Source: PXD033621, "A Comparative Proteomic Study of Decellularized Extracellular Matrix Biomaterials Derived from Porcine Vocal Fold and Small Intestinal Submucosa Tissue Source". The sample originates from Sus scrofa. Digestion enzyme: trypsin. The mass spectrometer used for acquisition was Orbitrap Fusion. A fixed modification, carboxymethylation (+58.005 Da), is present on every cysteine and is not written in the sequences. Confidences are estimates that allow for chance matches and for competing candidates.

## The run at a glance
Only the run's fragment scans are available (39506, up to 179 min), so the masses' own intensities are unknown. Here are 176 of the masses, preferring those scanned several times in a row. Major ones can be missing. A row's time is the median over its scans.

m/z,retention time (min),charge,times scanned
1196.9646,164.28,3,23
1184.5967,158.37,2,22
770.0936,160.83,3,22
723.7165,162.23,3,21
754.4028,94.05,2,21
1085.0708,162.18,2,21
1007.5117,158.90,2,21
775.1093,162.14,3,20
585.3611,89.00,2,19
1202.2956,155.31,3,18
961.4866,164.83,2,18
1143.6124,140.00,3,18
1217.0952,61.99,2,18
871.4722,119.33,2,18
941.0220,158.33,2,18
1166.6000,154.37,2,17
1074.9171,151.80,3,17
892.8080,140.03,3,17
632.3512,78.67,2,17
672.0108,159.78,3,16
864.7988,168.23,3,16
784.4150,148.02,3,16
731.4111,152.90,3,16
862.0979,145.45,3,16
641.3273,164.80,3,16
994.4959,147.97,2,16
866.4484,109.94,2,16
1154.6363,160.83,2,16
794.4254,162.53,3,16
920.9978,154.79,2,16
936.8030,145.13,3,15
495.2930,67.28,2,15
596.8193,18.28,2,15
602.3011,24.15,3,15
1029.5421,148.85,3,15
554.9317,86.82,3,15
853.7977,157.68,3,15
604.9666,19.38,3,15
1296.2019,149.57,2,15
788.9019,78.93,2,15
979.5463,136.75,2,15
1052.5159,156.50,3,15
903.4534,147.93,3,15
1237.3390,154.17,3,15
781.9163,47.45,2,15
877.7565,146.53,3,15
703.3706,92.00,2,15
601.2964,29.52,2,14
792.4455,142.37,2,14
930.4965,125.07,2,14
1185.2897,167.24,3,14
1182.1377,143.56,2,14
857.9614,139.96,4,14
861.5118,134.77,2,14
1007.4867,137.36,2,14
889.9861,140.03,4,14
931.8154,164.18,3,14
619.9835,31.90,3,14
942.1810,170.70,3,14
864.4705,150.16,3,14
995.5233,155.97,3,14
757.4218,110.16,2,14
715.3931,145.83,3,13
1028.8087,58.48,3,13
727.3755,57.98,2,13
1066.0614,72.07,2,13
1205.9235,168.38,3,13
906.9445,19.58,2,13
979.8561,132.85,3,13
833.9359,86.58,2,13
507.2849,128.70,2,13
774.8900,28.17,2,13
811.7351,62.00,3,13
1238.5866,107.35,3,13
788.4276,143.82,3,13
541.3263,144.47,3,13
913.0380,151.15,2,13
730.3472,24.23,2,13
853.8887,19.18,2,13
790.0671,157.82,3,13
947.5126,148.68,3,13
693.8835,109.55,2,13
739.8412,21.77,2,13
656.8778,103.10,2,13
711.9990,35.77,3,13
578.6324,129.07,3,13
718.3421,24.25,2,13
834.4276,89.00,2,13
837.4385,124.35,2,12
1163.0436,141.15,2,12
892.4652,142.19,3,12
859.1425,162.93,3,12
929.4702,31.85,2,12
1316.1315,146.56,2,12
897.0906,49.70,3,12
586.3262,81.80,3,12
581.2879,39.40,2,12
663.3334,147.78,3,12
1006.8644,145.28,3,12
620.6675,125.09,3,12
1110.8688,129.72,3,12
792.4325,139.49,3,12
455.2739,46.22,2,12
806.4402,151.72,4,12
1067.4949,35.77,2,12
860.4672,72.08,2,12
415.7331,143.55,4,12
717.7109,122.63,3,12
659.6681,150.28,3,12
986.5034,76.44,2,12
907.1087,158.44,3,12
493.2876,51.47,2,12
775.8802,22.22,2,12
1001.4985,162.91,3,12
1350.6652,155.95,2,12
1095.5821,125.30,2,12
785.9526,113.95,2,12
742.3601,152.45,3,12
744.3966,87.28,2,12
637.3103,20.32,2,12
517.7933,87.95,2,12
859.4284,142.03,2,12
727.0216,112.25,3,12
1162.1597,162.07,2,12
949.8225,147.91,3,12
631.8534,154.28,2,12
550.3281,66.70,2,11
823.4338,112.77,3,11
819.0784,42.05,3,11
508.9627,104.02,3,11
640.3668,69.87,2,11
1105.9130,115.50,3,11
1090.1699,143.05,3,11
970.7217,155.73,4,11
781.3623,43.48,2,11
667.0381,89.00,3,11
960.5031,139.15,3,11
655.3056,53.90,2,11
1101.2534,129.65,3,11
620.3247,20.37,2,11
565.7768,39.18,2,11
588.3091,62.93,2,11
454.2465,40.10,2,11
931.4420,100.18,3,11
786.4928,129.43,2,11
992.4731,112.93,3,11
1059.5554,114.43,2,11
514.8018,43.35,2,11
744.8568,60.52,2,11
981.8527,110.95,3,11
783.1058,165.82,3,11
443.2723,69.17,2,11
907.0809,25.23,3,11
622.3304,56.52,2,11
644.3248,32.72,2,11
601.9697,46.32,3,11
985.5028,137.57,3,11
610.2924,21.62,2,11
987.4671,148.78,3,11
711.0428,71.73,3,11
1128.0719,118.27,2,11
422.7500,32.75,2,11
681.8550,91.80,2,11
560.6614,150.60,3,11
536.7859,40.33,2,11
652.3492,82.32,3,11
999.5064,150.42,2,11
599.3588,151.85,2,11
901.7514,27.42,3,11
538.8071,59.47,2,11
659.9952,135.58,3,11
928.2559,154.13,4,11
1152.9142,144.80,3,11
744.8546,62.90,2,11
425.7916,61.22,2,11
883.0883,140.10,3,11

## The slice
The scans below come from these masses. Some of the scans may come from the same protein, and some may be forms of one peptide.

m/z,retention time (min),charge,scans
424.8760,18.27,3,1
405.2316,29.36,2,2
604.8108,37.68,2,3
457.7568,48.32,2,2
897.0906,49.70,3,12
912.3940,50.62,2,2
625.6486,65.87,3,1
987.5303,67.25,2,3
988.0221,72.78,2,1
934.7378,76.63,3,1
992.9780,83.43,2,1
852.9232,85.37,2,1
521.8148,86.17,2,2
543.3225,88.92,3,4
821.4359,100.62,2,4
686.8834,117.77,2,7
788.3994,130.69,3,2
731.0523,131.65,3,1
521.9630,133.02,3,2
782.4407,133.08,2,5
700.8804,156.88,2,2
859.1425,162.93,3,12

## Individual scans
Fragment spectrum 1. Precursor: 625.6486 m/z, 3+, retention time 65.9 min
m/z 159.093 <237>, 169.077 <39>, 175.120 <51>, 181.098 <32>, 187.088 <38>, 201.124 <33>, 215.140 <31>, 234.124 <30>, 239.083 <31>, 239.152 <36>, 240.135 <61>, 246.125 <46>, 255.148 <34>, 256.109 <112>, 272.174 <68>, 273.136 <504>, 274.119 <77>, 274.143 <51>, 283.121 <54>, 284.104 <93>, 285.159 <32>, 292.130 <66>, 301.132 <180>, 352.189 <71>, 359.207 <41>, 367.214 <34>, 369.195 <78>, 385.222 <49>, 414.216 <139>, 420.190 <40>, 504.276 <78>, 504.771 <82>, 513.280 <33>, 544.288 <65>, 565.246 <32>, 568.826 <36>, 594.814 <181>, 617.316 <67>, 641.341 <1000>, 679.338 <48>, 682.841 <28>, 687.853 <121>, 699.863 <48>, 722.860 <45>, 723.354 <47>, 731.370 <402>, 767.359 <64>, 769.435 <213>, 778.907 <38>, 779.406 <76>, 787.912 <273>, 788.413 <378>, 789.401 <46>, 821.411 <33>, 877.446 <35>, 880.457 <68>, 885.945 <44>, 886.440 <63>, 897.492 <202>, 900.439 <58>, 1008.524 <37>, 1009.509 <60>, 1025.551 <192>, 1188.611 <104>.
Candidate peptides:
- NWLSWYQQKPGQSPR 0.99
Peak identities: 159.093 (imm. W) | 175.120 (y1) | 201.124 (int. LS) | 246.125 (int. SW-CO) | 255.148 (y2-NH3) | 256.109 (int. SW-H2O) | 272.174 (y2) | 273.136 (a2) | 274.119 (int. SW) | 283.121 (b2-H2O) | 284.104 (b2-NH3) | 292.130 (int. YQ) | 301.132 (b2) | 359.207 (y3) | 385.222 (y7++) | 414.216 (b3) | 420.190 (int. YQQ) | 504.276 (y9-H2O++) | 504.771 (y9-NH3++) | 513.280 (y9++) | 544.288 (y5) | 565.246 (int. SWYQ) | 594.814 (y10++) | 641.341 (y6) | 679.338 (y11-NH3++) | 687.853 (y11++) | 722.860 (y12-NH3++) | 731.370 (y12++) | 769.435 (y7) | 778.907 (y13-H2O++) | 779.406 (y13-NH3++) | 787.912 (y13++) | 788.413 (y13++ iso1) | 897.492 (y8) | 1008.524 (y9-NH3) | 1025.551 (y9) | 1188.611 (y10)

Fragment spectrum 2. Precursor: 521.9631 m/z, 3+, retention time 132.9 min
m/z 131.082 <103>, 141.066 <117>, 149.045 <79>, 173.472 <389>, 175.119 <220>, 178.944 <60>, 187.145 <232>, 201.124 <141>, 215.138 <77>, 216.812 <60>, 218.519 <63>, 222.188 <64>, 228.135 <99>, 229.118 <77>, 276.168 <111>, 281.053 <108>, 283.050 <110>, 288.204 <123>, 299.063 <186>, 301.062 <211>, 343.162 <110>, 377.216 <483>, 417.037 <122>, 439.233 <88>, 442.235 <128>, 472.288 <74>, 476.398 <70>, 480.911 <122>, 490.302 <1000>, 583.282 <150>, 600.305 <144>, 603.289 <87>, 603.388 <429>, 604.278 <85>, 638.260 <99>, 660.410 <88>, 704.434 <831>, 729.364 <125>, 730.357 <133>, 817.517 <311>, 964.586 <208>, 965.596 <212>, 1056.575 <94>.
Candidate peptides:
- GTDLNVFITILTTR 0.99
Peak identities: 131.082 (a2) | 141.066 (b2-H2O) | 175.119 (y1) | 187.145 (int. IT-CO) | 201.124 (int. DL-CO) | 215.138 (int. IT) | 228.135 (int. LN) | 229.118 (int. DL) | 276.168 (y2) | 343.162 (int. DLN) | 377.216 (y3) | 442.235 (int. DLNV) | 472.288 (y4-H2O) | 490.302 (y4) | 583.282 (b6-NH3) | 600.305 (b6) | 603.388 (y5) | 704.434 (y6) | 729.364 (b7-H2O) | 817.517 (y7) | 964.586 (y8) | 965.596 (y8 iso1) | 1056.575 (b10-H2O)

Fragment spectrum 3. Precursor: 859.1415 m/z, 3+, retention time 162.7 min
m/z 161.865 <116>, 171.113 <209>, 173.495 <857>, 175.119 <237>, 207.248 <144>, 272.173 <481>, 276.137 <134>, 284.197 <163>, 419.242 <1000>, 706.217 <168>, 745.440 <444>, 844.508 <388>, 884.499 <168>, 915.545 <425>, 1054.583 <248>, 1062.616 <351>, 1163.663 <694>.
Candidate peptides:
- AVLTSDSPALVGSTITFAVNLVFPR 0.90
Peak identities: 171.113 (b2) | 175.119 (y1) | 272.173 (y2) | 284.197 (b3) | 419.242 (y3) | 745.440 (y6) | 844.508 (y7) | 915.545 (y8) | 1054.583 (b11) | 1062.616 (y9) | 1163.663 (y10)

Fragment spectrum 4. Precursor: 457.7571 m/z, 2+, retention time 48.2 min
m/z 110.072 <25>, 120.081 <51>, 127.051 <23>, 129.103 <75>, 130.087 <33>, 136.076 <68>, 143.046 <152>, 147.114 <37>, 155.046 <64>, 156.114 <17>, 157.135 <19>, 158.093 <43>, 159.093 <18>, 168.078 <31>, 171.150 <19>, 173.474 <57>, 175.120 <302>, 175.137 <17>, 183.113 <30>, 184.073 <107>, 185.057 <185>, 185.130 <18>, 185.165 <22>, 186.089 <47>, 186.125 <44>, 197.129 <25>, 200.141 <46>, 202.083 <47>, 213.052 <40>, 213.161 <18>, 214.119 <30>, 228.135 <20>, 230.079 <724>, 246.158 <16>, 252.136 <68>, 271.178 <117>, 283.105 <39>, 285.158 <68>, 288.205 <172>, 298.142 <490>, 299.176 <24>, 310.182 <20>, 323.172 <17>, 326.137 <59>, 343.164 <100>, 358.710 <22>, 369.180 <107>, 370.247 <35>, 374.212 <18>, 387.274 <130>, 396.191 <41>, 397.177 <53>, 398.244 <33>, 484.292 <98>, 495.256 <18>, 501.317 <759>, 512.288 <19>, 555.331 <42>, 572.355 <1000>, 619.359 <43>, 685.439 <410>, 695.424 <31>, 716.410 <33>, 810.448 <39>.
Candidate peptides:
- SSAPAGGVLR 0.98
Peak identities: 158.093 (y1-NH3) | 175.120 (y1) | 185.165 (int. VL-CO) | 186.089 (int. AGG) | 213.161 (int. VL) | 214.119 (int. GGV) | 271.178 (y2-NH3) | 285.158 (int. AGGV) | 288.205 (y2) | 343.164 (b4) | 370.247 (y3-NH3) | 387.274 (y3) | 396.191 (b5-H2O) | 484.292 (y5-NH3) | 501.317 (y5) | 555.331 (y6-NH3) | 572.355 (y6) | 810.448 (y9-NH3)

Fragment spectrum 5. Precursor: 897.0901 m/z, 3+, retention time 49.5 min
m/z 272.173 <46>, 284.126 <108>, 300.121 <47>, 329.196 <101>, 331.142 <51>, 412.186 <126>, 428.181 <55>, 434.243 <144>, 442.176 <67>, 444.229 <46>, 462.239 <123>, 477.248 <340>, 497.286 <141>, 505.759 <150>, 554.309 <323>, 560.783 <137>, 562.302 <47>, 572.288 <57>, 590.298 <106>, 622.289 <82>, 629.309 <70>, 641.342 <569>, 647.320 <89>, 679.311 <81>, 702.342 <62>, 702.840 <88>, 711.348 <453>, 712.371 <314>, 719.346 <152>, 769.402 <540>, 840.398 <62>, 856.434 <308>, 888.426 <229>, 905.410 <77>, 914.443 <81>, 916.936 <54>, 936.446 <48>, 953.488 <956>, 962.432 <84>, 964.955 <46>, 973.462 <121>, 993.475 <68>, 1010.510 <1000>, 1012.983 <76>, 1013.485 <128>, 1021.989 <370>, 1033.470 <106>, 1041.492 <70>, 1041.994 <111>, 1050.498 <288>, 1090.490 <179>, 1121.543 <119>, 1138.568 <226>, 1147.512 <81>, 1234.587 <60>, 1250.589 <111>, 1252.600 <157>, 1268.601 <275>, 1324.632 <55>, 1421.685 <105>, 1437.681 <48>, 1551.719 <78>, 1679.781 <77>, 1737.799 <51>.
Candidate peptides: unknown

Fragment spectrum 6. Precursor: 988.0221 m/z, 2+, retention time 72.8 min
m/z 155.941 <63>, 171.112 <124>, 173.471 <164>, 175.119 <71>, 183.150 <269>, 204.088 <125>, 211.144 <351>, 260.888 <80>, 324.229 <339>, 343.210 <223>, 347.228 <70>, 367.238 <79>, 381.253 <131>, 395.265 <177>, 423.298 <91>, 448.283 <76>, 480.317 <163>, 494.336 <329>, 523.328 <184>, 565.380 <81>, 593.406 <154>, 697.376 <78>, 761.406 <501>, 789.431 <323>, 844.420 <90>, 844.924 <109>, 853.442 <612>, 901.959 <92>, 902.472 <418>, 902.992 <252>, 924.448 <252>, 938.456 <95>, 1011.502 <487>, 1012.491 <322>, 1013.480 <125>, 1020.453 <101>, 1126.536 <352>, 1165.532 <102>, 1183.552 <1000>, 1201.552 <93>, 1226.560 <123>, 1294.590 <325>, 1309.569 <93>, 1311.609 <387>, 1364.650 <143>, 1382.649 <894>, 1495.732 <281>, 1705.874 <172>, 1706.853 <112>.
Candidate peptides:
- VAVPLIAQGN(+0.98)SYPSETTVK 0.98
Peak identities: 171.112 (b2) | 183.150 (int. PL-CO) | 211.144 (int. PL) | 324.229 (int. PLI) | 347.228 (y3) | 367.238 (b4) | 381.253 (int. AVPL) | 395.265 (int. PLIA) | 423.298 (int. VPLI) | 448.283 (y4) | 480.317 (b5) | 523.328 (int. PLIAQ) | 593.406 (b6) | 761.406 (y7) | 844.420 (y16-H2O++) | 844.924 (y16-NH3++) | 853.442 (y16++) | 1011.502 (y9) | 1126.536 (y10) | 1165.532 (y11-H2O) | 1183.552 (y11) | 1294.590 (y12-NH3) | 1311.609 (y12) | 1364.650 (y13-H2O) | 1382.649 (y13) | 1495.732 (y14) | 1705.874 (y16)

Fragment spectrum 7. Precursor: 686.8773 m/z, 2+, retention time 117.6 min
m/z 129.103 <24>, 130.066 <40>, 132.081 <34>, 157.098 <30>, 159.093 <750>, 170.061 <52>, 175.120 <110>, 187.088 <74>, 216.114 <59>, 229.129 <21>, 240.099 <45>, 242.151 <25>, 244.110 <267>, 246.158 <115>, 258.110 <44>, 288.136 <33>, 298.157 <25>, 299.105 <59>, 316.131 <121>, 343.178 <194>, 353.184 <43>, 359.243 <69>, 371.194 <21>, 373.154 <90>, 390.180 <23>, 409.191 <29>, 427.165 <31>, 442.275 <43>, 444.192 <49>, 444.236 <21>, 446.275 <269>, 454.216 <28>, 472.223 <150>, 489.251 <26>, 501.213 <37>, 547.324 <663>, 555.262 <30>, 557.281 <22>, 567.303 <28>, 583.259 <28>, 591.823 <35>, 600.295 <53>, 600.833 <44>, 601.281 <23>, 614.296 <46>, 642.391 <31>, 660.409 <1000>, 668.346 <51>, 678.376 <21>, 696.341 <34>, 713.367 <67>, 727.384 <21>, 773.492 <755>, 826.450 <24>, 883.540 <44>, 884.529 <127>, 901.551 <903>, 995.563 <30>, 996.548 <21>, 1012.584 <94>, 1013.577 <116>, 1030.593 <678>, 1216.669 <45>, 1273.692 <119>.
Candidate peptides:
- VGWEQLLTSIAR 0.90
Peak identities: 129.103 (a2) | 157.098 (b2) | 159.093 (imm. W) | 175.120 (y1) | 216.114 (int. GW-CO) | 229.129 (y2-NH3) | 240.099 (int. EQ-H2O) | 242.151 (int. QL) | 244.110 (int. GW) | 246.158 (y2) | 258.110 (int. EQ) | 288.136 (int. WE-CO) | 316.131 (int. WE) | 343.178 (b3) | 353.184 (int. EQL-H2O) | 359.243 (y3) | 371.194 (int. EQL) | 373.154 (int. GWE) | 442.275 (y8-H2O++) | 444.192 (int. WEQ) | 446.275 (y4) | 454.216 (b4-H2O) | 472.223 (b4) | 501.213 (int. GWEQ) | 547.324 (y5) | 583.259 (b5-NH3) | 642.391 (y6-H2O) | 660.409 (y6) | 678.376 (p-NH3++) | 696.341 (b6-NH3) | 713.367 (b6) | 773.492 (y7) | 826.450 (b7) | 883.540 (y8-H2O) | 884.529 (y8-NH3) | 901.551 (y8) | 1012.584 (y9-H2O) | 1013.577 (y9-NH3) | 1030.593 (y9) | 1216.669 (y10) | 1273.692 (y11)

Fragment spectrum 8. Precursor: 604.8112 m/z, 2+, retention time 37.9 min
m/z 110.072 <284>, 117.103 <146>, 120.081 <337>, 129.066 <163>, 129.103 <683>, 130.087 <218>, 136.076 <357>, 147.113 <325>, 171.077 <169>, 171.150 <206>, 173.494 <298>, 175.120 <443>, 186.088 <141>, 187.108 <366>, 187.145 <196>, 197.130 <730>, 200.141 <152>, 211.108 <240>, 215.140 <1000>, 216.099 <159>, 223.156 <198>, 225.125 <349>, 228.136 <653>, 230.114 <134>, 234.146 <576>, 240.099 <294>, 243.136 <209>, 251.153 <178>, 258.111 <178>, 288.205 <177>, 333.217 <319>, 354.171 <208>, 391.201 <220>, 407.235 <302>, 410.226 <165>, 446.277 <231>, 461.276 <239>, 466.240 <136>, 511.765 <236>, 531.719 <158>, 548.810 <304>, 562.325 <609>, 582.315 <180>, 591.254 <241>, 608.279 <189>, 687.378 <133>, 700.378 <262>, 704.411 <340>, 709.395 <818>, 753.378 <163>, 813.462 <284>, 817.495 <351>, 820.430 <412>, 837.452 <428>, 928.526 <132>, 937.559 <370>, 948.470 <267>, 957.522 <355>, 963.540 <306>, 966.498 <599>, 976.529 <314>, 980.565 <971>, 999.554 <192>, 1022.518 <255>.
Candidate peptides:
- ELEQFTQVSK 0.99
Peak identities: 120.081 (imm. F) | 129.103 (y1-H2O) | 130.087 (y1-NH3) | 147.113 (y1) | 215.140 (a2) | 225.125 (b2-H2O) | 234.146 (y2) | 243.136 (b2) | 333.217 (y3) | 354.171 (b3-H2O) | 410.226 (y7-H2O++) | 461.276 (y4) | 562.325 (y5) | 709.395 (y6) | 820.430 (y7-NH3) | 837.452 (y7) | 966.498 (y8)

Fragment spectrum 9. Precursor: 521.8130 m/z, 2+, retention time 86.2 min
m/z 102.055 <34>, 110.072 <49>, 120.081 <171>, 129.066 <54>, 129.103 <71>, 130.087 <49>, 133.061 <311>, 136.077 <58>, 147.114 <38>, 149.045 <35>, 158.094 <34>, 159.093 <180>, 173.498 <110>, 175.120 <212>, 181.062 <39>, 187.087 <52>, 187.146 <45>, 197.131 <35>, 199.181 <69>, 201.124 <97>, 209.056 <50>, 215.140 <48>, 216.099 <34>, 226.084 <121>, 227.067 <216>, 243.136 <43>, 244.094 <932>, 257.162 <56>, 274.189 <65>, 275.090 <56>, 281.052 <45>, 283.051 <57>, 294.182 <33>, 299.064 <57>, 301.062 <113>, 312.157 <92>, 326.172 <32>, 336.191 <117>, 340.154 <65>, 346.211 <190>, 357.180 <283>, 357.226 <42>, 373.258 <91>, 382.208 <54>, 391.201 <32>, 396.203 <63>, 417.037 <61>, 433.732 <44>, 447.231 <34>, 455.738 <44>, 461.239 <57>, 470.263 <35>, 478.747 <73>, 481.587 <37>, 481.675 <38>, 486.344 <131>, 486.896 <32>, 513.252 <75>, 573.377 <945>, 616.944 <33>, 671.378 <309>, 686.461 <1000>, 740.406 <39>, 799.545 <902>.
Candidate peptides:
- DQLLSLVVR 0.90
Peak identities: 158.094 (y1-NH3) | 175.120 (y1) | 201.124 (int. LS) | 216.099 (a2) | 226.084 (b2-H2O) | 227.067 (b2-NH3) | 244.094 (b2) | 257.162 (y2-NH3) | 274.189 (y2) | 340.154 (b3-NH3) | 357.180 (b3) | 373.258 (y3) | 470.263 (b4) | 486.344 (y4) | 573.377 (y5) | 686.461 (y6) | 799.545 (y7)

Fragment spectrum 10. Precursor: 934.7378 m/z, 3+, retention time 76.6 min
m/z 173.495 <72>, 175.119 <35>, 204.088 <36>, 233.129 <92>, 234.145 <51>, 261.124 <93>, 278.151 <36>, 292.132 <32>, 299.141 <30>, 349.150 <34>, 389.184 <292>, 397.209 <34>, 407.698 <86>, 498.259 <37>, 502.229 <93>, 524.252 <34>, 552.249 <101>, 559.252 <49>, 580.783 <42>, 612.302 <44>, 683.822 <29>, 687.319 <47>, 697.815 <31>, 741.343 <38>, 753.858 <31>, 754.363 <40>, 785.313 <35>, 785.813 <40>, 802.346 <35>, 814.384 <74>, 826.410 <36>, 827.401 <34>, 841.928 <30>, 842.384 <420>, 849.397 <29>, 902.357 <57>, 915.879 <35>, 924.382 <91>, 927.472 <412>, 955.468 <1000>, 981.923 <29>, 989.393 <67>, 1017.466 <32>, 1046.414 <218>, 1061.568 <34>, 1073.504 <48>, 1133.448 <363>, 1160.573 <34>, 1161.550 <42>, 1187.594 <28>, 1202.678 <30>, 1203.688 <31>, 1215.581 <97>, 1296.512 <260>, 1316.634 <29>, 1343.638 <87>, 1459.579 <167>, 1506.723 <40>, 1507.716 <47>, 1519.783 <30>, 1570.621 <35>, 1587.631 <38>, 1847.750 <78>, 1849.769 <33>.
Candidate peptides:
- TREDGPWIPYQYYSGSCENTYSK 0.99
Peak identities: 233.129 (int. PY-CO) | 234.145 (y2) | 261.124 (int. PY) | 292.132 (int. YQ) | 389.184 (int. PYQ) | 397.209 (y3) | 498.259 (y4) | 502.229 (b4) | 552.249 (int. PYQY) | 559.252 (b5) | 612.302 (y5) | 741.343 (y6) | 753.858 (b12++) | 754.363 (b12++ iso1) | 785.313 (y13-H2O++) | 785.813 (y13-NH3++) | 802.346 (int. PYQYYS) | 814.384 (a7) | 842.384 (b7) | 902.357 (y7) | 924.382 (y15++) | 927.472 (a8) | 955.468 (b8) | 989.393 (y8) | 1046.414 (y9) | 1133.448 (y10) | 1187.594 (a10) | 1215.581 (b10) | 1296.512 (y11) | 1343.638 (b11) | 1459.579 (y12) | 1506.723 (b12) | 1507.716 (b12 iso1) | 1570.621 (y13-NH3) | 1587.631 (y13) | 1847.750 (y15)

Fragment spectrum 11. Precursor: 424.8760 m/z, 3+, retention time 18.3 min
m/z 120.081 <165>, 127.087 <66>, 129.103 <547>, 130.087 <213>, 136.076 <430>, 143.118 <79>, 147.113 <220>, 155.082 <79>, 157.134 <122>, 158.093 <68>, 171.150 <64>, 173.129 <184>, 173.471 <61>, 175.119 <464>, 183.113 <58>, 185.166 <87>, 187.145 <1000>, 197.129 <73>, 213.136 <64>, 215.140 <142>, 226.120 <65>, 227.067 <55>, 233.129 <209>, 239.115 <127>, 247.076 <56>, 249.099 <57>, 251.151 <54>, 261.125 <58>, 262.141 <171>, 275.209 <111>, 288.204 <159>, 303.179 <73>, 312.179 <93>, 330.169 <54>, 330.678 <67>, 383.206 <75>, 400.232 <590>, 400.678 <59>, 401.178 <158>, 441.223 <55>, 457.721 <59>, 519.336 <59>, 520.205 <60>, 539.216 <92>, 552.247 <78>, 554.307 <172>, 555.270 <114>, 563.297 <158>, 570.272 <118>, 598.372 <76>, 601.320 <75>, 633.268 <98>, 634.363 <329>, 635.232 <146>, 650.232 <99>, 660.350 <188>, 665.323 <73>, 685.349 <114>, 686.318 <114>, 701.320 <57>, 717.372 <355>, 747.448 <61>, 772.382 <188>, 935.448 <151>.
Candidate peptides:
- HTVYSMEHIR 0.99
Peak identities: 136.076 (imm. Y) | 158.093 (y1-NH3) | 175.119 (y1) | 213.136 (y3++) | 239.115 (b2) | 288.204 (y2) | 554.307 (y4) | 570.272 (b5-H2O) | 685.349 (y5) | 772.382 (y6) | 935.448 (y7)

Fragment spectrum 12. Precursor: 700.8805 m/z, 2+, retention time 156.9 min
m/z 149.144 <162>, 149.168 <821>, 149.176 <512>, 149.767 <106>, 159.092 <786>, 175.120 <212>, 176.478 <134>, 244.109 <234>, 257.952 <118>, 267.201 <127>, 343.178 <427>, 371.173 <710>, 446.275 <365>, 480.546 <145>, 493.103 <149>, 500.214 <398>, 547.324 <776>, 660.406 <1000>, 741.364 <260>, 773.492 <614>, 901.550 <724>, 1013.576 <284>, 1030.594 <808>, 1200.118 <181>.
Compared with scan 7, the neutral mass is about 28.01 Da heavier. Recurring here: scan 7's y1, y4, y5, y6, y7, y8 and y9. Moved by the same mass: that scan's b6 to 741.364.
Candidate peptides:
- (+27.99)-VGWEQLLTSIAR 0.90
Peak identities: 159.092 (imm. W) | 175.120 (y1) | 244.109 (int. GW) | 343.178 (a3) | 371.173 (b3) | 446.275 (y4) | 500.214 (b4) | 547.324 (y5) | 660.406 (y6) | 741.364 (b6) | 773.492 (y7) | 901.550 (y8) | 1013.576 (y9-NH3) | 1030.594 (y9)

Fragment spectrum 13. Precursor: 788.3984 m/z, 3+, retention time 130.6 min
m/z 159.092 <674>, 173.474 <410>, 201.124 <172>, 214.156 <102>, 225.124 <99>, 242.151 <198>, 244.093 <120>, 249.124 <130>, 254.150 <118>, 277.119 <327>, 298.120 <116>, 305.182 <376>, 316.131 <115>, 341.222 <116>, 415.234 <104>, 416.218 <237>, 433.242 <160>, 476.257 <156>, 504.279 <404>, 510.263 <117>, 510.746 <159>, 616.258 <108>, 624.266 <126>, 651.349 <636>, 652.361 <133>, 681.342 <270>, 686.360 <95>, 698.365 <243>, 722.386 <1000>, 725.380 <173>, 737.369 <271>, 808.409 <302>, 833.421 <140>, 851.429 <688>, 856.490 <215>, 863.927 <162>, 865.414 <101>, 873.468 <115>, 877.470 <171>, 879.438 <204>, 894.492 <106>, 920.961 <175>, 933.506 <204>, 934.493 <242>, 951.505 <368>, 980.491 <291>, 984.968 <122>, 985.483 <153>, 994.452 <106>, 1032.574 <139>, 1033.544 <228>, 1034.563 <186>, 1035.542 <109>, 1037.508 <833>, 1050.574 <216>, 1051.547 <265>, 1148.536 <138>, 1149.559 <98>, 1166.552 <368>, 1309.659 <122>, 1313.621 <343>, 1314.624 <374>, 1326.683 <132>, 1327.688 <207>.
Candidate peptides:
- QIVWNGPVGVFEWEAFAQGTK 0.99
Peak identities: 159.092 (imm. W) | 214.156 (a2) | 225.124 (b2-NH3) | 242.151 (b2) | 249.124 (int. FE-CO) | 254.150 (int. GPV) | 277.119 (int. FE) | 298.120 (int. EW-H2O) | 305.182 (y3) | 316.131 (int. EW) | 341.222 (b3) | 415.234 (y4-H2O) | 416.218 (y4-NH3) | 433.242 (y4) | 504.279 (y5) | 510.746 (y9-NH3++) | 651.349 (y6) | 681.342 (b6-NH3) | 698.365 (b6) | 722.386 (y7) | 833.421 (y15++) | 851.429 (y8) | 894.492 (b8) | 933.506 (b9-H2O) | 951.505 (b9) | 1032.574 (b10-H2O) | 1033.544 (b10-NH3) | 1037.508 (y9) | 1050.574 (b10) | 1148.536 (y10-H2O) | 1166.552 (y10) | 1309.659 (b12-NH3) | 1313.621 (y11) | 1314.624 (y11 iso1) | 1326.683 (b12) | 1327.688 (b12 iso1)

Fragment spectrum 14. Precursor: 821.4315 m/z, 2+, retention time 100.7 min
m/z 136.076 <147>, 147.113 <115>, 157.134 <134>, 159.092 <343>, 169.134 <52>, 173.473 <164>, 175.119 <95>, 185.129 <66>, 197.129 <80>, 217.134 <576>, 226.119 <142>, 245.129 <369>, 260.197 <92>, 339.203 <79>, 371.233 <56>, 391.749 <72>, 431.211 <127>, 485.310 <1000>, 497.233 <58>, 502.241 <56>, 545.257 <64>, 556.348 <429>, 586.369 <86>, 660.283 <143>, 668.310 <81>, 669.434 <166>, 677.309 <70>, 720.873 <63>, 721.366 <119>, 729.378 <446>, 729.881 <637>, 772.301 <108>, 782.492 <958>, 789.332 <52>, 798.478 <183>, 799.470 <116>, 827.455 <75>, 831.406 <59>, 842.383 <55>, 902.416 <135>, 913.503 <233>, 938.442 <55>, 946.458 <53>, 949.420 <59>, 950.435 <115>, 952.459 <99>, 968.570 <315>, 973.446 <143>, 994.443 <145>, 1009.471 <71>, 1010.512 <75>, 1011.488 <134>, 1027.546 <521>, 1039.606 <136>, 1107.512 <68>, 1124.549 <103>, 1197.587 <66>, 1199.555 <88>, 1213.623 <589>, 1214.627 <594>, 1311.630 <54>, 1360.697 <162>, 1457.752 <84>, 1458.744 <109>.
Candidate peptides:
- ALPFWNDEIAPQIK 0.99
Peak identities: 147.113 (y1) | 157.134 (a2) | 159.092 (imm. W) | 185.129 (b2) | 217.134 (int. PF-CO) | 226.119 (int. PQ) | 245.129 (int. PF) | 260.197 (y2) | 339.203 (int. PQI) | 371.233 (y3-NH3) | 431.211 (int. PFW) | 485.310 (y4) | 545.257 (int. PFWN) | 556.348 (y5) | 660.283 (int. PFWND) | 669.434 (y6) | 729.378 (b6) | 798.478 (y7) | 913.503 (y8) | 973.446 (b8) | 1010.512 (y9-NH3) | 1027.546 (y9) | 1213.623 (y10) | 1214.627 (y10 iso1) | 1360.697 (y11) | 1457.752 (y12) | 1458.744 (y12 iso1)
Probable co-eluting peptide: QIEGHTICALGDGAAWPVQGLIR (3+, m/z 821.75): 175.119 (y1) | 586.369 (y5) | 782.492 (y7) | 968.570 (y8) | 1039.606 (y9) | 1124.549 (b10)

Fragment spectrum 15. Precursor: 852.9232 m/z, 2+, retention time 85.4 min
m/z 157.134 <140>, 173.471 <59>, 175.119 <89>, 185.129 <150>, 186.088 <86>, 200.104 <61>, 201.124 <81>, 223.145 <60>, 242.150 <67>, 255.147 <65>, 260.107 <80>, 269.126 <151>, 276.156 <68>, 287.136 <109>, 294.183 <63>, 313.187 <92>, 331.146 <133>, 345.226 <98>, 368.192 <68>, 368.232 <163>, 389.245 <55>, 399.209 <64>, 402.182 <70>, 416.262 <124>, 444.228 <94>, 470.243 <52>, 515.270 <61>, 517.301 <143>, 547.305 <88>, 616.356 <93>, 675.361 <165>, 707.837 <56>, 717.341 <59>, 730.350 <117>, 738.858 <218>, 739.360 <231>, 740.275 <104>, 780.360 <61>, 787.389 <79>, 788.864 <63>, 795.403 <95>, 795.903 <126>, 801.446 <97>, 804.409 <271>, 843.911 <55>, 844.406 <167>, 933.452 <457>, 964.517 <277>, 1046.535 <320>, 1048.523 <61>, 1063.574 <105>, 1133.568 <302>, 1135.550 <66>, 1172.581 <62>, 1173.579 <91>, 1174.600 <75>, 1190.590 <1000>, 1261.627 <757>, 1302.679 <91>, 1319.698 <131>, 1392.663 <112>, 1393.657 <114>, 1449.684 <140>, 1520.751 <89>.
Candidate peptides:
- LAAGMAGSLEEQMAGLR 0.99
Peak identities: 157.134 (a2) | 175.119 (y1) | 185.129 (b2) | 200.104 (int. AAG) | 201.124 (int. SL) | 242.150 (int. AGL) | 260.107 (int. QM) | 313.187 (b4) | 331.146 (int. QMA) | 345.226 (y3) | 416.262 (y4) | 444.228 (b5) | 515.270 (b6) | 547.305 (y5) | 675.361 (y6) | 787.389 (y7-NH3) | 804.409 (y7) | 843.911 (p-H2O++) | 844.406 (p-NH3++) | 933.452 (y8) | 1046.535 (y9) | 1133.568 (y10) | 1172.581 (y11-H2O) | 1190.590 (y11) | 1261.627 (y12) | 1392.663 (y13) | 1393.657 (y13 iso1) | 1449.684 (y14)

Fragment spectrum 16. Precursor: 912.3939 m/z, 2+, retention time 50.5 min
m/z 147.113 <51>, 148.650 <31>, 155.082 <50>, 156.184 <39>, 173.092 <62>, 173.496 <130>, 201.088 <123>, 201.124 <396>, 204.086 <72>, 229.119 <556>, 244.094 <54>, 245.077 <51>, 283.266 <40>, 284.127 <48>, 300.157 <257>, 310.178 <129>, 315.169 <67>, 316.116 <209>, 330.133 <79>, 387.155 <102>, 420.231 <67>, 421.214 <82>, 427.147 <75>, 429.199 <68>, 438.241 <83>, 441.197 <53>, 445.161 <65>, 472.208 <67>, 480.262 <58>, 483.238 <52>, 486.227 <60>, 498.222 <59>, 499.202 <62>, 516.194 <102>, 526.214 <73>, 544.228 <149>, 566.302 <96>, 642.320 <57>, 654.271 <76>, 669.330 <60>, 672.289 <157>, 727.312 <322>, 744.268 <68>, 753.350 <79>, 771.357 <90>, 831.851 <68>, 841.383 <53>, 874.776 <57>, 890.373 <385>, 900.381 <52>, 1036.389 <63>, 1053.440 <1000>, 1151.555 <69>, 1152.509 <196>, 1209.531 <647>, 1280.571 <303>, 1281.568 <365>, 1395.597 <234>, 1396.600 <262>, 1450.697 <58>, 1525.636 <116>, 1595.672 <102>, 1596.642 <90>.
Candidate peptides:
- VEAEDAGVYYCQQYK 0.99
Peak identities: 147.113 (y1) | 173.092 (int. EA-CO) | 201.088 (int. EA) | 201.124 (a2) | 229.119 (b2) | 244.094 (int. DAG) | 245.077 (int. ED) | 300.157 (b3) | 310.178 (y2) | 316.116 (int. AED) | 330.133 (int. EAE) | 387.155 (int. AEDA) | 421.214 (y3-NH3) | 429.199 (b4) | 438.241 (y3) | 445.161 (int. EAED) | 526.214 (b5-H2O) | 544.228 (b5) | 566.302 (y4) | 654.271 (b7-H2O) | 672.289 (b7) | 727.312 (y5) | 753.350 (b8-H2O) | 771.357 (b8) | 890.373 (y6) | 1053.440 (y7) | 1152.509 (y8) | 1209.531 (y9) | 1280.571 (y10) | 1281.568 (y10 iso1) | 1395.597 (y11) | 1396.600 (y11 iso1) | 1595.672 (y13)

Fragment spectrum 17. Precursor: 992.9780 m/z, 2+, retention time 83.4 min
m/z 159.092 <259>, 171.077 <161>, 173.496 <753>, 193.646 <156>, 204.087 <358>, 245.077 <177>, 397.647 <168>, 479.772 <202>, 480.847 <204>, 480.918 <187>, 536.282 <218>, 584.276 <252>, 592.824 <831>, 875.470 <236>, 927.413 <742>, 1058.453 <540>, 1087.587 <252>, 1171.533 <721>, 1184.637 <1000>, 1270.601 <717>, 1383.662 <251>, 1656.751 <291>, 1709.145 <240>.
Candidate peptides:
- SIQDGTIVLMGTYDDGATK 0.90
Peak identities: 584.276 (b6-H2O) | 927.413 (y9) | 1058.453 (y10) | 1171.533 (y11) | 1270.601 (y12) | 1383.662 (y13) | 1656.751 (y16)

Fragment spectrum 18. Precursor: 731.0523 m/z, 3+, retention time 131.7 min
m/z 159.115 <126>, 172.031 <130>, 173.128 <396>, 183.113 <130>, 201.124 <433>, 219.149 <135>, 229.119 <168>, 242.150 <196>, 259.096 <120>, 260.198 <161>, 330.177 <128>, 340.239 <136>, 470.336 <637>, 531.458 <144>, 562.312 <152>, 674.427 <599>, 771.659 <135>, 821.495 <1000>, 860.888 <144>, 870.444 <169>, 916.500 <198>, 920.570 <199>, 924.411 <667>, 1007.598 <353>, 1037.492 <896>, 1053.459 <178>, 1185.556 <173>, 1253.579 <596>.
Candidate peptides:
- TVIGDHGDEIFSVFGFPLLK 0.90
Peak identities: 173.128 (a2) | 183.113 (b2-H2O) | 201.124 (b2) | 260.198 (y2) | 470.336 (y4) | 674.427 (y6) | 821.495 (y7) | 920.570 (y8) | 924.411 (b9) | 1007.598 (y9) | 1037.492 (b10) | 1253.579 (b12-H2O)

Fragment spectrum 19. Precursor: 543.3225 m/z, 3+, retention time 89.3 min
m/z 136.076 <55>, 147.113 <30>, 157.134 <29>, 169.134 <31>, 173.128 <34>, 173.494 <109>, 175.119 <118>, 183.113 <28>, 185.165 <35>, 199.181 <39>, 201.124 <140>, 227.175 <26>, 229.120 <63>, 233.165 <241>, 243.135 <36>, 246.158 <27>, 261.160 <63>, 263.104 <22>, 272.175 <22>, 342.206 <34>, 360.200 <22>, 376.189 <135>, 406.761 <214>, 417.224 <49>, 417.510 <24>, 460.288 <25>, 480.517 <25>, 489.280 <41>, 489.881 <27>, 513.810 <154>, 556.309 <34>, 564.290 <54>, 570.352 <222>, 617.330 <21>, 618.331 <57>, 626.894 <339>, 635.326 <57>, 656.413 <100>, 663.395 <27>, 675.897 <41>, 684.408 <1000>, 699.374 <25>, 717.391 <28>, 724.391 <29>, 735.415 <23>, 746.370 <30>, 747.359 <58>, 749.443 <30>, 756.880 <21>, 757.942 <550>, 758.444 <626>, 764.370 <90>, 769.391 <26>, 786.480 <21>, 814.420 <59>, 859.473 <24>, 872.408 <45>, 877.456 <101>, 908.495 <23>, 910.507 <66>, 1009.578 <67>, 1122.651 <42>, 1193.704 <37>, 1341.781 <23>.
Candidate peptides:
- IFDLLVDRPVTLAR 0.99
Peak identities: 173.128 (int. VT-CO) | 175.119 (y1) | 183.113 (int. VT-H2O) | 199.181 (int. LL-CO) | 201.124 (int. VT) | 227.175 (int. LL) | 229.120 (int. DL) | 233.165 (a2) | 246.158 (y2) | 261.160 (b2) | 263.104 (int. FD) | 342.206 (int. DLL) | 376.189 (b3) | 406.761 (y7++) | 460.288 (y4) | 513.810 (y9++) | 570.352 (y10++) | 626.894 (y11++) | 656.413 (y6) | 675.897 (y12-NH3++) | 684.408 (y12++) | 757.942 (y13++) | 758.444 (y13++ iso1) | 910.507 (y8-NH3) | 1009.578 (y9-NH3)

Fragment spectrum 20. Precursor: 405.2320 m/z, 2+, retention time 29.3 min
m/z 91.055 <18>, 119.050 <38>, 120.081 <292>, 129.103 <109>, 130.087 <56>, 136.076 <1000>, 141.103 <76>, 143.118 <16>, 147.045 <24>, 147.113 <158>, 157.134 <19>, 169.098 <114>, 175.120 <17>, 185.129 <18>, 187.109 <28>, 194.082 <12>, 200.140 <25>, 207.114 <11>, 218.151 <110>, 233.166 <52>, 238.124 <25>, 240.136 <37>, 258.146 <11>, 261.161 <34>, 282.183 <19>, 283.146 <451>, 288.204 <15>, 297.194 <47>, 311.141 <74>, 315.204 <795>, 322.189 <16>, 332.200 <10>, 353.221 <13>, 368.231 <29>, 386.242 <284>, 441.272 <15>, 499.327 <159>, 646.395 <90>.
Candidate peptides:
- YFIAPAK 0.99
Peak identities: 120.081 (imm. F) | 129.103 (y1-H2O) | 130.087 (y1-NH3) | 136.076 (imm. Y) | 141.103 (int. AP-CO) | 147.113 (y1) | 157.134 (int. IA-CO) | 169.098 (int. AP) | 185.129 (int. IA) | 200.140 (y2-H2O) | 218.151 (y2) | 233.166 (int. FI-CO) | 240.136 (int. APA) | 261.161 (int. FI) | 282.183 (int. IAP) | 283.146 (a2) | 297.194 (y3-H2O) | 311.141 (b2) | 315.204 (y3) | 332.200 (int. FIA) | 353.221 (int. IAPA) | 368.231 (y4-H2O) | 386.242 (y4) | 499.327 (y5) | 646.395 (y6)

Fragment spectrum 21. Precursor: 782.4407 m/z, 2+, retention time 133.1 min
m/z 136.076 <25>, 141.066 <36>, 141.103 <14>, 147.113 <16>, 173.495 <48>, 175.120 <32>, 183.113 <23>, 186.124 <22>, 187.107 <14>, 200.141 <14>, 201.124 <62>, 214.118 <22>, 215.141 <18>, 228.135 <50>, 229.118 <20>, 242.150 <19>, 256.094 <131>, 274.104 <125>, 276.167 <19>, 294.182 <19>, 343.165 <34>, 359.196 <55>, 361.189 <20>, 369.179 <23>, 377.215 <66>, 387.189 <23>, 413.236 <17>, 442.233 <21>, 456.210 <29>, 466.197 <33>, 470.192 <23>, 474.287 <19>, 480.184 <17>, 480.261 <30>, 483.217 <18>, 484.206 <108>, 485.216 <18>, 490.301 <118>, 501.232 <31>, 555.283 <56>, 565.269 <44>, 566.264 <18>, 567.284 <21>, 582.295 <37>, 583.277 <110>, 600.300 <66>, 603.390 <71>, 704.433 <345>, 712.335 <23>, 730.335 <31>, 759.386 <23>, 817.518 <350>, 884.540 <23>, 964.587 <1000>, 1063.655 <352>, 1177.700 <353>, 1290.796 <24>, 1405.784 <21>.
The same neutral mass as scan 2, at another charge and at about the same time. Recurring here: scan 2's y1, y2, y3, y4, y5, y6, y7 and y8.
Candidate peptides:
- GTDLNVFITILTTR 0.99
Peak identities: 141.066 (b2-H2O) | 175.120 (y1) | 186.124 (int. NV-CO) | 200.141 (int. LN-CO) | 201.124 (int. DL-CO) | 214.118 (int. NV) | 215.141 (int. IT) | 228.135 (int. LN) | 229.118 (int. DL) | 256.094 (b3-H2O) | 274.104 (b3) | 276.167 (y2) | 343.165 (int. DLN) | 359.196 (a4) | 361.189 (int. NVF) | 369.179 (b4-H2O) | 377.215 (y3) | 387.189 (b4) | 442.233 (int. DLNV) | 474.287 (y8-NH3++) | 483.217 (b5-H2O) | 484.206 (b5-NH3) | 490.301 (y4) | 501.232 (b5) | 582.295 (b6-H2O) | 583.277 (b6-NH3) | 600.300 (b6) | 603.390 (y5) | 704.433 (y6) | 817.518 (y7) | 964.587 (y8) | 1063.655 (y9) | 1177.700 (y10) | 1290.796 (y11)

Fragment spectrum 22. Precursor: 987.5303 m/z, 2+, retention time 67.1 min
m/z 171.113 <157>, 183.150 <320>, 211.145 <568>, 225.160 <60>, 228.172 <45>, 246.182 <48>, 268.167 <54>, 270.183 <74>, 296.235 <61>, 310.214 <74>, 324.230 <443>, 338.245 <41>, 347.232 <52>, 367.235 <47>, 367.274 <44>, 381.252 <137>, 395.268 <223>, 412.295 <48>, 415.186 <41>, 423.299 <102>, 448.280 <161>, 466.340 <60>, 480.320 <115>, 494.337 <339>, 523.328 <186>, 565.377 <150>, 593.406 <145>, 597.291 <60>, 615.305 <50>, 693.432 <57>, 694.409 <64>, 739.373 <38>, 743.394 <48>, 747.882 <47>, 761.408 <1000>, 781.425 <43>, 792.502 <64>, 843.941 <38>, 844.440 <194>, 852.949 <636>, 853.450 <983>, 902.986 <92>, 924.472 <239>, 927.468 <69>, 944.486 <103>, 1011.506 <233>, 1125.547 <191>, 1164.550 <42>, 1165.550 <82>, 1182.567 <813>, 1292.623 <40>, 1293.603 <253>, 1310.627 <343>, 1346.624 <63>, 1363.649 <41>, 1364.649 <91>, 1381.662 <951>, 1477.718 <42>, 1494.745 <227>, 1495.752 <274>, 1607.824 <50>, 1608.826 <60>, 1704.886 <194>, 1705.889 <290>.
Relative to scan 6, this peptide measures about 0.98 Da lighter. Recurring here: that scan's b2, b4, b5, b6, y3, y4, y7 and y9. Shifted by that mass: scan 6's y10 to 1125.547, y11 to 1182.567, y12 to 1310.627, y13 to 1381.662, y14 to 1494.745.
Candidate peptides:
- VAVPLIAQGNSYPSETTVK 0.99
Peak identities: 171.113 (b2) | 183.150 (int. PL-CO) | 211.145 (int. PL) | 228.172 (y2-H2O) | 246.182 (y2) | 268.167 (int. AVP) | 270.183 (b3) | 310.214 (int. VPL) | 324.230 (int. PLI) | 347.232 (y3) | 367.235 (b4) | 381.252 (int. AVPL) | 395.268 (int. PLIA) | 415.186 (int. PSET) | 423.299 (int. VPLI) | 448.280 (y4) | 480.320 (b5) | 523.328 (int. PLIAQ) | 593.406 (b6) | 615.305 (int. PSETTV) | 739.373 (y14-NH3++) | 743.394 (y7-H2O) | 747.882 (y14++) | 761.408 (y7) | 792.502 (b8) | 843.941 (y16-H2O++) | 844.440 (y16-NH3++) | 852.949 (y16++) | 853.450 (y16++ iso1) | 924.472 (y8) | 1011.506 (y9) | 1125.547 (y10) | 1164.550 (y11-H2O) | 1165.550 (y11-NH3) | 1182.567 (y11) | 1292.623 (y12-H2O) | 1293.603 (y12-NH3) | 1310.627 (y12) | 1363.649 (y13-H2O) | 1364.649 (y13-NH3) | 1381.662 (y13) | 1477.718 (y14-NH3) | 1494.745 (y14) | 1495.752 (y14 iso1) | 1607.824 (y15) | 1608.826 (y15 iso1) | 1704.886 (y16) | 1705.889 (y16 iso1)

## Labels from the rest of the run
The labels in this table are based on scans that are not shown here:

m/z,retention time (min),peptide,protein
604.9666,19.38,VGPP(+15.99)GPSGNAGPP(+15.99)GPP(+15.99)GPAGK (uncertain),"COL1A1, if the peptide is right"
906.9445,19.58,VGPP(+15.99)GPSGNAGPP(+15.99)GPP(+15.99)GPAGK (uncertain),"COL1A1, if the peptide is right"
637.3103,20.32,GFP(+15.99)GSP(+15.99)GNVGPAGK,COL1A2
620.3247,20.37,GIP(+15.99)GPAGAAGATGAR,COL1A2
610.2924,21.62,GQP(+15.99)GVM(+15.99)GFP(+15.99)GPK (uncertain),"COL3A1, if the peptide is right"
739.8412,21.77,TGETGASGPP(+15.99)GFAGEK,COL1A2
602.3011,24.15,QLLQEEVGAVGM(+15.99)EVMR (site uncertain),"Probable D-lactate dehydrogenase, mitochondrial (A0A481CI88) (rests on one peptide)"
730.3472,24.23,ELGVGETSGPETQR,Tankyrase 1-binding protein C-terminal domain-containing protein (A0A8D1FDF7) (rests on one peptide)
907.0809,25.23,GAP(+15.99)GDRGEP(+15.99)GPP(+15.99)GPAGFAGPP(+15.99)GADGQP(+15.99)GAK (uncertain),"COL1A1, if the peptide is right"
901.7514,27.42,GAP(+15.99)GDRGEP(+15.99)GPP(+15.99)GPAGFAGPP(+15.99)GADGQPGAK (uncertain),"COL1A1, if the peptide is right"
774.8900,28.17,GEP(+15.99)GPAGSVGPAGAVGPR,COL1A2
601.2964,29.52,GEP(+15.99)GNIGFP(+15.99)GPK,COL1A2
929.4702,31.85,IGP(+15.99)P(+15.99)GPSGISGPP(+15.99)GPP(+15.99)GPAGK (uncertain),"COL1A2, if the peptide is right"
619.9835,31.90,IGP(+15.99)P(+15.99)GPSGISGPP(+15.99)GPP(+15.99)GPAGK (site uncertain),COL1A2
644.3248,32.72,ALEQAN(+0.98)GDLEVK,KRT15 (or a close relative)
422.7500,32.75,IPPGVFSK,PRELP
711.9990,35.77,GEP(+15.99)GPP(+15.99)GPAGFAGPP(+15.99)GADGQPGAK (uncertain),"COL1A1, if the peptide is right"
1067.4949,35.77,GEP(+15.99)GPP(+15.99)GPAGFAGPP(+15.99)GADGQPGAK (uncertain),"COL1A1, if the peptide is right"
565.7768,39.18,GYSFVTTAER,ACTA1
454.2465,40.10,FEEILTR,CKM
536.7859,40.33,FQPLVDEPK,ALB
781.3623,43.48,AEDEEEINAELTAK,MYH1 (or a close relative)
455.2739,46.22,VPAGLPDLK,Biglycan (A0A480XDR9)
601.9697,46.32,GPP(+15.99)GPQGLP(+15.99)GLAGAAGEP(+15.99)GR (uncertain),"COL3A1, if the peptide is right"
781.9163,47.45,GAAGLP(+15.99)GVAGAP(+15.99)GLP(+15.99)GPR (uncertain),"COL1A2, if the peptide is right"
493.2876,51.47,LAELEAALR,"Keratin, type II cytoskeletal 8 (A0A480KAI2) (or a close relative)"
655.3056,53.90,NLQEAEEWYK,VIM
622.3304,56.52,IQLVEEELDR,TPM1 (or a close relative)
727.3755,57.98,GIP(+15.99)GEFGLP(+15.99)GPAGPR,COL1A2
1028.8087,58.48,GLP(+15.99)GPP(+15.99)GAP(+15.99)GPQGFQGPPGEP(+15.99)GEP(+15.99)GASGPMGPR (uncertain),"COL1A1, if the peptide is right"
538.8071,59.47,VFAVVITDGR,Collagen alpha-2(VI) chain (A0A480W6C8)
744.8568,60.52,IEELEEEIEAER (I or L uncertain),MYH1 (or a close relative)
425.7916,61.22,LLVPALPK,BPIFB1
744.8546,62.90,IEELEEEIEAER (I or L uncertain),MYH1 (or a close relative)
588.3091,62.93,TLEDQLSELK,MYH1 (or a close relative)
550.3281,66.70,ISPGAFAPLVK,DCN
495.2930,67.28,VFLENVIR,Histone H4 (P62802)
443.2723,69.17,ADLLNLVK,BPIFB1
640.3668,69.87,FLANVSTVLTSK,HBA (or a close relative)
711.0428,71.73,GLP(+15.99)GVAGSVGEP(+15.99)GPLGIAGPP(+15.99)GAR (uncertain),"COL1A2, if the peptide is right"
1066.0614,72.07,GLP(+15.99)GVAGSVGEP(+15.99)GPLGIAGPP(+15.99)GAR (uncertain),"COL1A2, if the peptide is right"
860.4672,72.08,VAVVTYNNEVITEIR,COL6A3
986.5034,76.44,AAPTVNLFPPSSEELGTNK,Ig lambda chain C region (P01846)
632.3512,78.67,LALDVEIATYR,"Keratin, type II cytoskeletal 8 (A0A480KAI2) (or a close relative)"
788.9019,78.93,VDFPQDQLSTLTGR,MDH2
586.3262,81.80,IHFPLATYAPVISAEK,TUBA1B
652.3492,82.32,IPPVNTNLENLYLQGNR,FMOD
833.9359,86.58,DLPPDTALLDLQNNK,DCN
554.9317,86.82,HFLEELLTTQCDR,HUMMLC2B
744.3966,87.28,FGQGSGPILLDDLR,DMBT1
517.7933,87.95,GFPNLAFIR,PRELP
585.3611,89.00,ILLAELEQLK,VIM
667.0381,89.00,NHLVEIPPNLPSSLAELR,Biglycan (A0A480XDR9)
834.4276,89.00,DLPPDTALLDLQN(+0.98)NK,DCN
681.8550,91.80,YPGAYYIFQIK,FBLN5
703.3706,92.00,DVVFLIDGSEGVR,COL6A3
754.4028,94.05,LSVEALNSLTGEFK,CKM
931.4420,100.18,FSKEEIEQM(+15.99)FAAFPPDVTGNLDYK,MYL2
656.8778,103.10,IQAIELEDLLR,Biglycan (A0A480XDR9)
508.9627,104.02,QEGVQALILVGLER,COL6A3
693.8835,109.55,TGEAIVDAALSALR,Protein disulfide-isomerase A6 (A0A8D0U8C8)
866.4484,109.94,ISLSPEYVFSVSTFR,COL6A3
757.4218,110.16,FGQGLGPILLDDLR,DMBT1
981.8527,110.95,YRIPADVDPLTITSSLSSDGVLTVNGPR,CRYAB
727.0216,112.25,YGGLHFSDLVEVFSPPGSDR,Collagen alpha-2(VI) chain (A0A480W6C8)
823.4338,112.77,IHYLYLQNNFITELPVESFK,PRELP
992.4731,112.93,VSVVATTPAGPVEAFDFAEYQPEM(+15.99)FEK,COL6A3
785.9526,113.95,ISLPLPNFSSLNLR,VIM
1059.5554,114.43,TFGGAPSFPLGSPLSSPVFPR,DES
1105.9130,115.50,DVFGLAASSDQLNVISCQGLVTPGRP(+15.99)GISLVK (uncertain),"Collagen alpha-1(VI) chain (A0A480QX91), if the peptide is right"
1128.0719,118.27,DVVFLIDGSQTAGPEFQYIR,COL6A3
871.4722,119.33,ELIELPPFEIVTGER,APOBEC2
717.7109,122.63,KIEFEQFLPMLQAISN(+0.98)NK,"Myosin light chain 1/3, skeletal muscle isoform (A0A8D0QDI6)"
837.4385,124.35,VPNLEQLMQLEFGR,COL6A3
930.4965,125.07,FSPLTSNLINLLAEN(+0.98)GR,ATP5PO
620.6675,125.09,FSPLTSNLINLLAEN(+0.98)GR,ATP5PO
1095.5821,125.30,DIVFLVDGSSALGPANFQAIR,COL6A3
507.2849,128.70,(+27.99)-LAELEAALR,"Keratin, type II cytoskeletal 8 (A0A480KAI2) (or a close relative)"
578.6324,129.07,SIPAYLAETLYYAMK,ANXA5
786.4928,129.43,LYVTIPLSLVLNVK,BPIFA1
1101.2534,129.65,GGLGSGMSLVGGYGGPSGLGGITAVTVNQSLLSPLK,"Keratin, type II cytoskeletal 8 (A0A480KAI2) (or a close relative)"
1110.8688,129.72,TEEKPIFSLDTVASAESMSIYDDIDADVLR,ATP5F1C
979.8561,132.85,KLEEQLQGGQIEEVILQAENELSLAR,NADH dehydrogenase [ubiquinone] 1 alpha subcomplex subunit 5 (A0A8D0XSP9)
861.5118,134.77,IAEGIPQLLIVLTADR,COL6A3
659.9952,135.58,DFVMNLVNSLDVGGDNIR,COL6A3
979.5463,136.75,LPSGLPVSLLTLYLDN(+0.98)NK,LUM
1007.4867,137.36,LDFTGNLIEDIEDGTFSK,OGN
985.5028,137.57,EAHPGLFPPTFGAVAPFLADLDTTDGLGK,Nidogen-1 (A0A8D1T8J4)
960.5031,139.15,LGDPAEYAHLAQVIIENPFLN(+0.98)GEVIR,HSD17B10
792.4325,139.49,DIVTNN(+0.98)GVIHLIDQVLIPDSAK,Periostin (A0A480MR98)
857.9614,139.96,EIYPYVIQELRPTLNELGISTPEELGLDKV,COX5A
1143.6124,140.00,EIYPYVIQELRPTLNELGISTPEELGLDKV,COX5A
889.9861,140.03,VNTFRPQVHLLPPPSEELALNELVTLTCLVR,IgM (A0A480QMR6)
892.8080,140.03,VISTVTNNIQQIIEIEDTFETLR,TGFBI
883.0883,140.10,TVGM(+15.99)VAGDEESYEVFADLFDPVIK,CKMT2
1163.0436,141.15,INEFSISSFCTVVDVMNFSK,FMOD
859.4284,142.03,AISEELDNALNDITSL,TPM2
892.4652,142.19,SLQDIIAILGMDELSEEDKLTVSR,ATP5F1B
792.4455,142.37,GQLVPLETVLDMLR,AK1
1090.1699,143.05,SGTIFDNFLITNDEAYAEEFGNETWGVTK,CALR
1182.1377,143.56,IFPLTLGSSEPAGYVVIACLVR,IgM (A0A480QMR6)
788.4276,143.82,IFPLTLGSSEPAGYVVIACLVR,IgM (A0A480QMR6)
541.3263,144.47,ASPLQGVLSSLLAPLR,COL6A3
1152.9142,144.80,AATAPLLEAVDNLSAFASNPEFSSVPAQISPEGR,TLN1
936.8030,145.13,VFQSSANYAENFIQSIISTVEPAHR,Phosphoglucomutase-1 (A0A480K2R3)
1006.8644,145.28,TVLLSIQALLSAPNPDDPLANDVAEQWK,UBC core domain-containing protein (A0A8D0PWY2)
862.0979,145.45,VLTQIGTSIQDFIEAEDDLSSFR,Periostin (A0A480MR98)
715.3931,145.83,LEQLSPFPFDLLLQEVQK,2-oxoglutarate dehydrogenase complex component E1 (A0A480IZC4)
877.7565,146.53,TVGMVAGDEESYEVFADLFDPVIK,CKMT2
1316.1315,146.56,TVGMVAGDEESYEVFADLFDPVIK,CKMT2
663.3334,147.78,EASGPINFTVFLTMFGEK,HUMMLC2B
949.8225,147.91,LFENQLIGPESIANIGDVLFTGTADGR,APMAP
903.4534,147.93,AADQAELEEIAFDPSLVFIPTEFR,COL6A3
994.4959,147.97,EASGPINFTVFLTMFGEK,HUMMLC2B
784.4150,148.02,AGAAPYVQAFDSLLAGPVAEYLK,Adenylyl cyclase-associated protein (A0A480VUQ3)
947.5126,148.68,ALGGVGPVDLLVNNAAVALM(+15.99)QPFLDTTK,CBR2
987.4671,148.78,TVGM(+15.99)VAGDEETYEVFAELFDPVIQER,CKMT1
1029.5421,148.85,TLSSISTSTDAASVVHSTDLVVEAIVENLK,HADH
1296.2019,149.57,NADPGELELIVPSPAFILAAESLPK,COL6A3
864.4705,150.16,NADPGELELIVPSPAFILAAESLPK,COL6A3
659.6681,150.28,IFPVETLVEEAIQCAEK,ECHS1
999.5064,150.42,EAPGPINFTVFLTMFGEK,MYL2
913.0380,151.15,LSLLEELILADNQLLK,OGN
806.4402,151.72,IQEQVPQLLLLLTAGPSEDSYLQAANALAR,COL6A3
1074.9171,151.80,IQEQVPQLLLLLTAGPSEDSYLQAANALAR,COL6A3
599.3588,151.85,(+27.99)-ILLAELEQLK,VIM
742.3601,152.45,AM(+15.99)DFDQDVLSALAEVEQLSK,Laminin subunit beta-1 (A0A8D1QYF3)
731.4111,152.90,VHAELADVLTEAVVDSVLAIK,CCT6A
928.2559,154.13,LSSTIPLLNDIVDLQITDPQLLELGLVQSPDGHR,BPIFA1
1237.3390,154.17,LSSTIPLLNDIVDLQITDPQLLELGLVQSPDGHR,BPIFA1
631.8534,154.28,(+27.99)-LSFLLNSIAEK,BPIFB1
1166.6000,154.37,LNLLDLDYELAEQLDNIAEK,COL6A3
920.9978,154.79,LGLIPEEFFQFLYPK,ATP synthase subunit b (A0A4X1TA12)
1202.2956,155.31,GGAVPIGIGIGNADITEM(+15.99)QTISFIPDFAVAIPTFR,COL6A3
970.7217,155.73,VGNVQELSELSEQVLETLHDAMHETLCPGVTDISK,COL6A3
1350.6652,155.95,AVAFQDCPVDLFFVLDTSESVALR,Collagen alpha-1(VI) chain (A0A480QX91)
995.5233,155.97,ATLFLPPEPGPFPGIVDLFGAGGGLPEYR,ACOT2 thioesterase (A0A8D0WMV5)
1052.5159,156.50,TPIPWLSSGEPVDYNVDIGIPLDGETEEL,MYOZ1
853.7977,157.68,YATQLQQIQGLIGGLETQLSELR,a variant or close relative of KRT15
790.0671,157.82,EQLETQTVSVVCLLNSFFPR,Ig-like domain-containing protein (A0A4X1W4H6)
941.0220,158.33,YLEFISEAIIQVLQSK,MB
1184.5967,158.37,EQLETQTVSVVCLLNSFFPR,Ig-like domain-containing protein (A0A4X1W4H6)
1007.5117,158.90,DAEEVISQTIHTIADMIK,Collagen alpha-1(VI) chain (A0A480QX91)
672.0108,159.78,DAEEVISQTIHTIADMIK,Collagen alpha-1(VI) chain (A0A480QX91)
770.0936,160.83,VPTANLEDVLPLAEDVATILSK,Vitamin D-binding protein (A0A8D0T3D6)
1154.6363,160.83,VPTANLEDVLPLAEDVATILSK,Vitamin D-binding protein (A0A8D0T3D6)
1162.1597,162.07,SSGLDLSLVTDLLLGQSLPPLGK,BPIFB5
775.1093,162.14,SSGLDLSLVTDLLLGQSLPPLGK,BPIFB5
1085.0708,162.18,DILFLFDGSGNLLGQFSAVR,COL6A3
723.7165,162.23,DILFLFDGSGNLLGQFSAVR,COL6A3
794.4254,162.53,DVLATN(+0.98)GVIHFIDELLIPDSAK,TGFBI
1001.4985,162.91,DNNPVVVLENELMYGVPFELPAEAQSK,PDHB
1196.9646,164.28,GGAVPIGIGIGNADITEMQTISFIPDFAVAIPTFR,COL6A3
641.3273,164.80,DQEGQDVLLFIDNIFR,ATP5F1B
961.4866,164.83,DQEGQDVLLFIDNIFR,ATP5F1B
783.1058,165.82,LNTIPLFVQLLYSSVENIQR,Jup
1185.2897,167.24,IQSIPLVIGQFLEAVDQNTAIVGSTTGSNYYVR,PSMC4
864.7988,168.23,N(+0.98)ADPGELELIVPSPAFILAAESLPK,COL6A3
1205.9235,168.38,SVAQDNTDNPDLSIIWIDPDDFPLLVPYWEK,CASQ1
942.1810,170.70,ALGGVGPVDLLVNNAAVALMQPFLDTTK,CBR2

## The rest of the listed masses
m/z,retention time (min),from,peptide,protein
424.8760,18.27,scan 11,HTVYSMEHIR,Alpha-actinin-3 (A0A4X1TK61)
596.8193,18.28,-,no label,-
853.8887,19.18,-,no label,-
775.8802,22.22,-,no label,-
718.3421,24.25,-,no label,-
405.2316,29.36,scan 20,YFIAPAK,LAMC1
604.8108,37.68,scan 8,ELEQFTQVSK,NADH dehydrogenase [ubiquinone] 1 beta subcomplex subunit 10 (A0A8D0R7A9)
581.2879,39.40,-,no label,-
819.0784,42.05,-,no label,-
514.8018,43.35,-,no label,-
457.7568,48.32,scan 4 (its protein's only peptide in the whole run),SSAPAGGVLR,GOLGA7B (rests on one peptide)
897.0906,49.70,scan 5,no label,-
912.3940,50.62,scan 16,VEAEDAGVYYCQQYK,Ig-like domain-containing protein (A0A8W4FHY5)
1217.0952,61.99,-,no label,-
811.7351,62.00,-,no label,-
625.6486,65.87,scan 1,NWLSWYQQKPGQSPR,Ig-like domain-containing protein (A0A8W4FHY5)
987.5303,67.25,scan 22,VAVPLIAQGNSYPSETTVK,LAMC1
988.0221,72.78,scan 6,VAVPLIAQGN(+0.98)SYPSETTVK,LAMC1
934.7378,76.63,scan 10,TREDGPWIPYQYYSGSCENTYSK,LAMC1
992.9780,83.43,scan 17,SIQDGTIVLMGTYDDGATK,FAM3C
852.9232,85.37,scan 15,LAAGMAGSLEEQMAGLR,Alpha-actinin-3 (A0A4X1TK61)
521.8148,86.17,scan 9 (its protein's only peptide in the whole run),DQLLSLVVR,GIMAP4 (rests on one peptide)
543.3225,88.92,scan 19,IFDLLVDRPVTLAR,NADH dehydrogenase [ubiquinone] 1 beta subcomplex subunit 10 (A0A8D0R7A9)
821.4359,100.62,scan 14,ALPFWNDEIAPQIK,a variant or close relative of PGAM1
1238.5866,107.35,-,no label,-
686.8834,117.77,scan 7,VGWEQLLTSIAR,Alpha-actinin-3 (A0A4X1TK61)
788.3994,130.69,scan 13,QIVWNGPVGVFEWEAFAQGTK,PGK1
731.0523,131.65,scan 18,TVIGDHGDEIFSVFGFPLLK,Liver carboxylesterase (Q29550)
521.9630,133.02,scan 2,GTDLNVFITILTTR,ANXA1
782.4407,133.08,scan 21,GTDLNVFITILTTR,ANXA1
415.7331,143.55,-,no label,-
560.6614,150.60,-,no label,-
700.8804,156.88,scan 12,(+27.99)-VGWEQLLTSIAR,Alpha-actinin-3 (A0A4X1TK61)
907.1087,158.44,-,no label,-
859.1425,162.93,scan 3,AVLTSDSPALVGSTITFAVNLVFPR,GPNMB
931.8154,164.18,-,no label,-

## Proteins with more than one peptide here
- Scans 1 and 16: 2 peptides of Ig-like domain-containing protein (A0A8W4FHY5). These scans cover residues 41-55 and 88-102 of its 137 residues.
- Scans 6, 10, 20 and 22: 3 peptides of Laminin subunit gamma-1 (LAMC1, A0A8D0REQ7). These scans cover residues 165-187, 557-563 and 603-621 of its 1608 residues.
- Scans 7, 11, 12 and 15: 3 peptides of Alpha-actinin-3 (A0A4X1TK61). These scans cover residues 671-687 and 720-741 of its 902 residues.
- Scans 8 and 19: 2 peptides of NADH dehydrogenase [ubiquinone] 1 beta subcomplex subunit 10 (A0A8D0R7A9). These scans cover residues 159-172 and 251-260 of its 299 residues.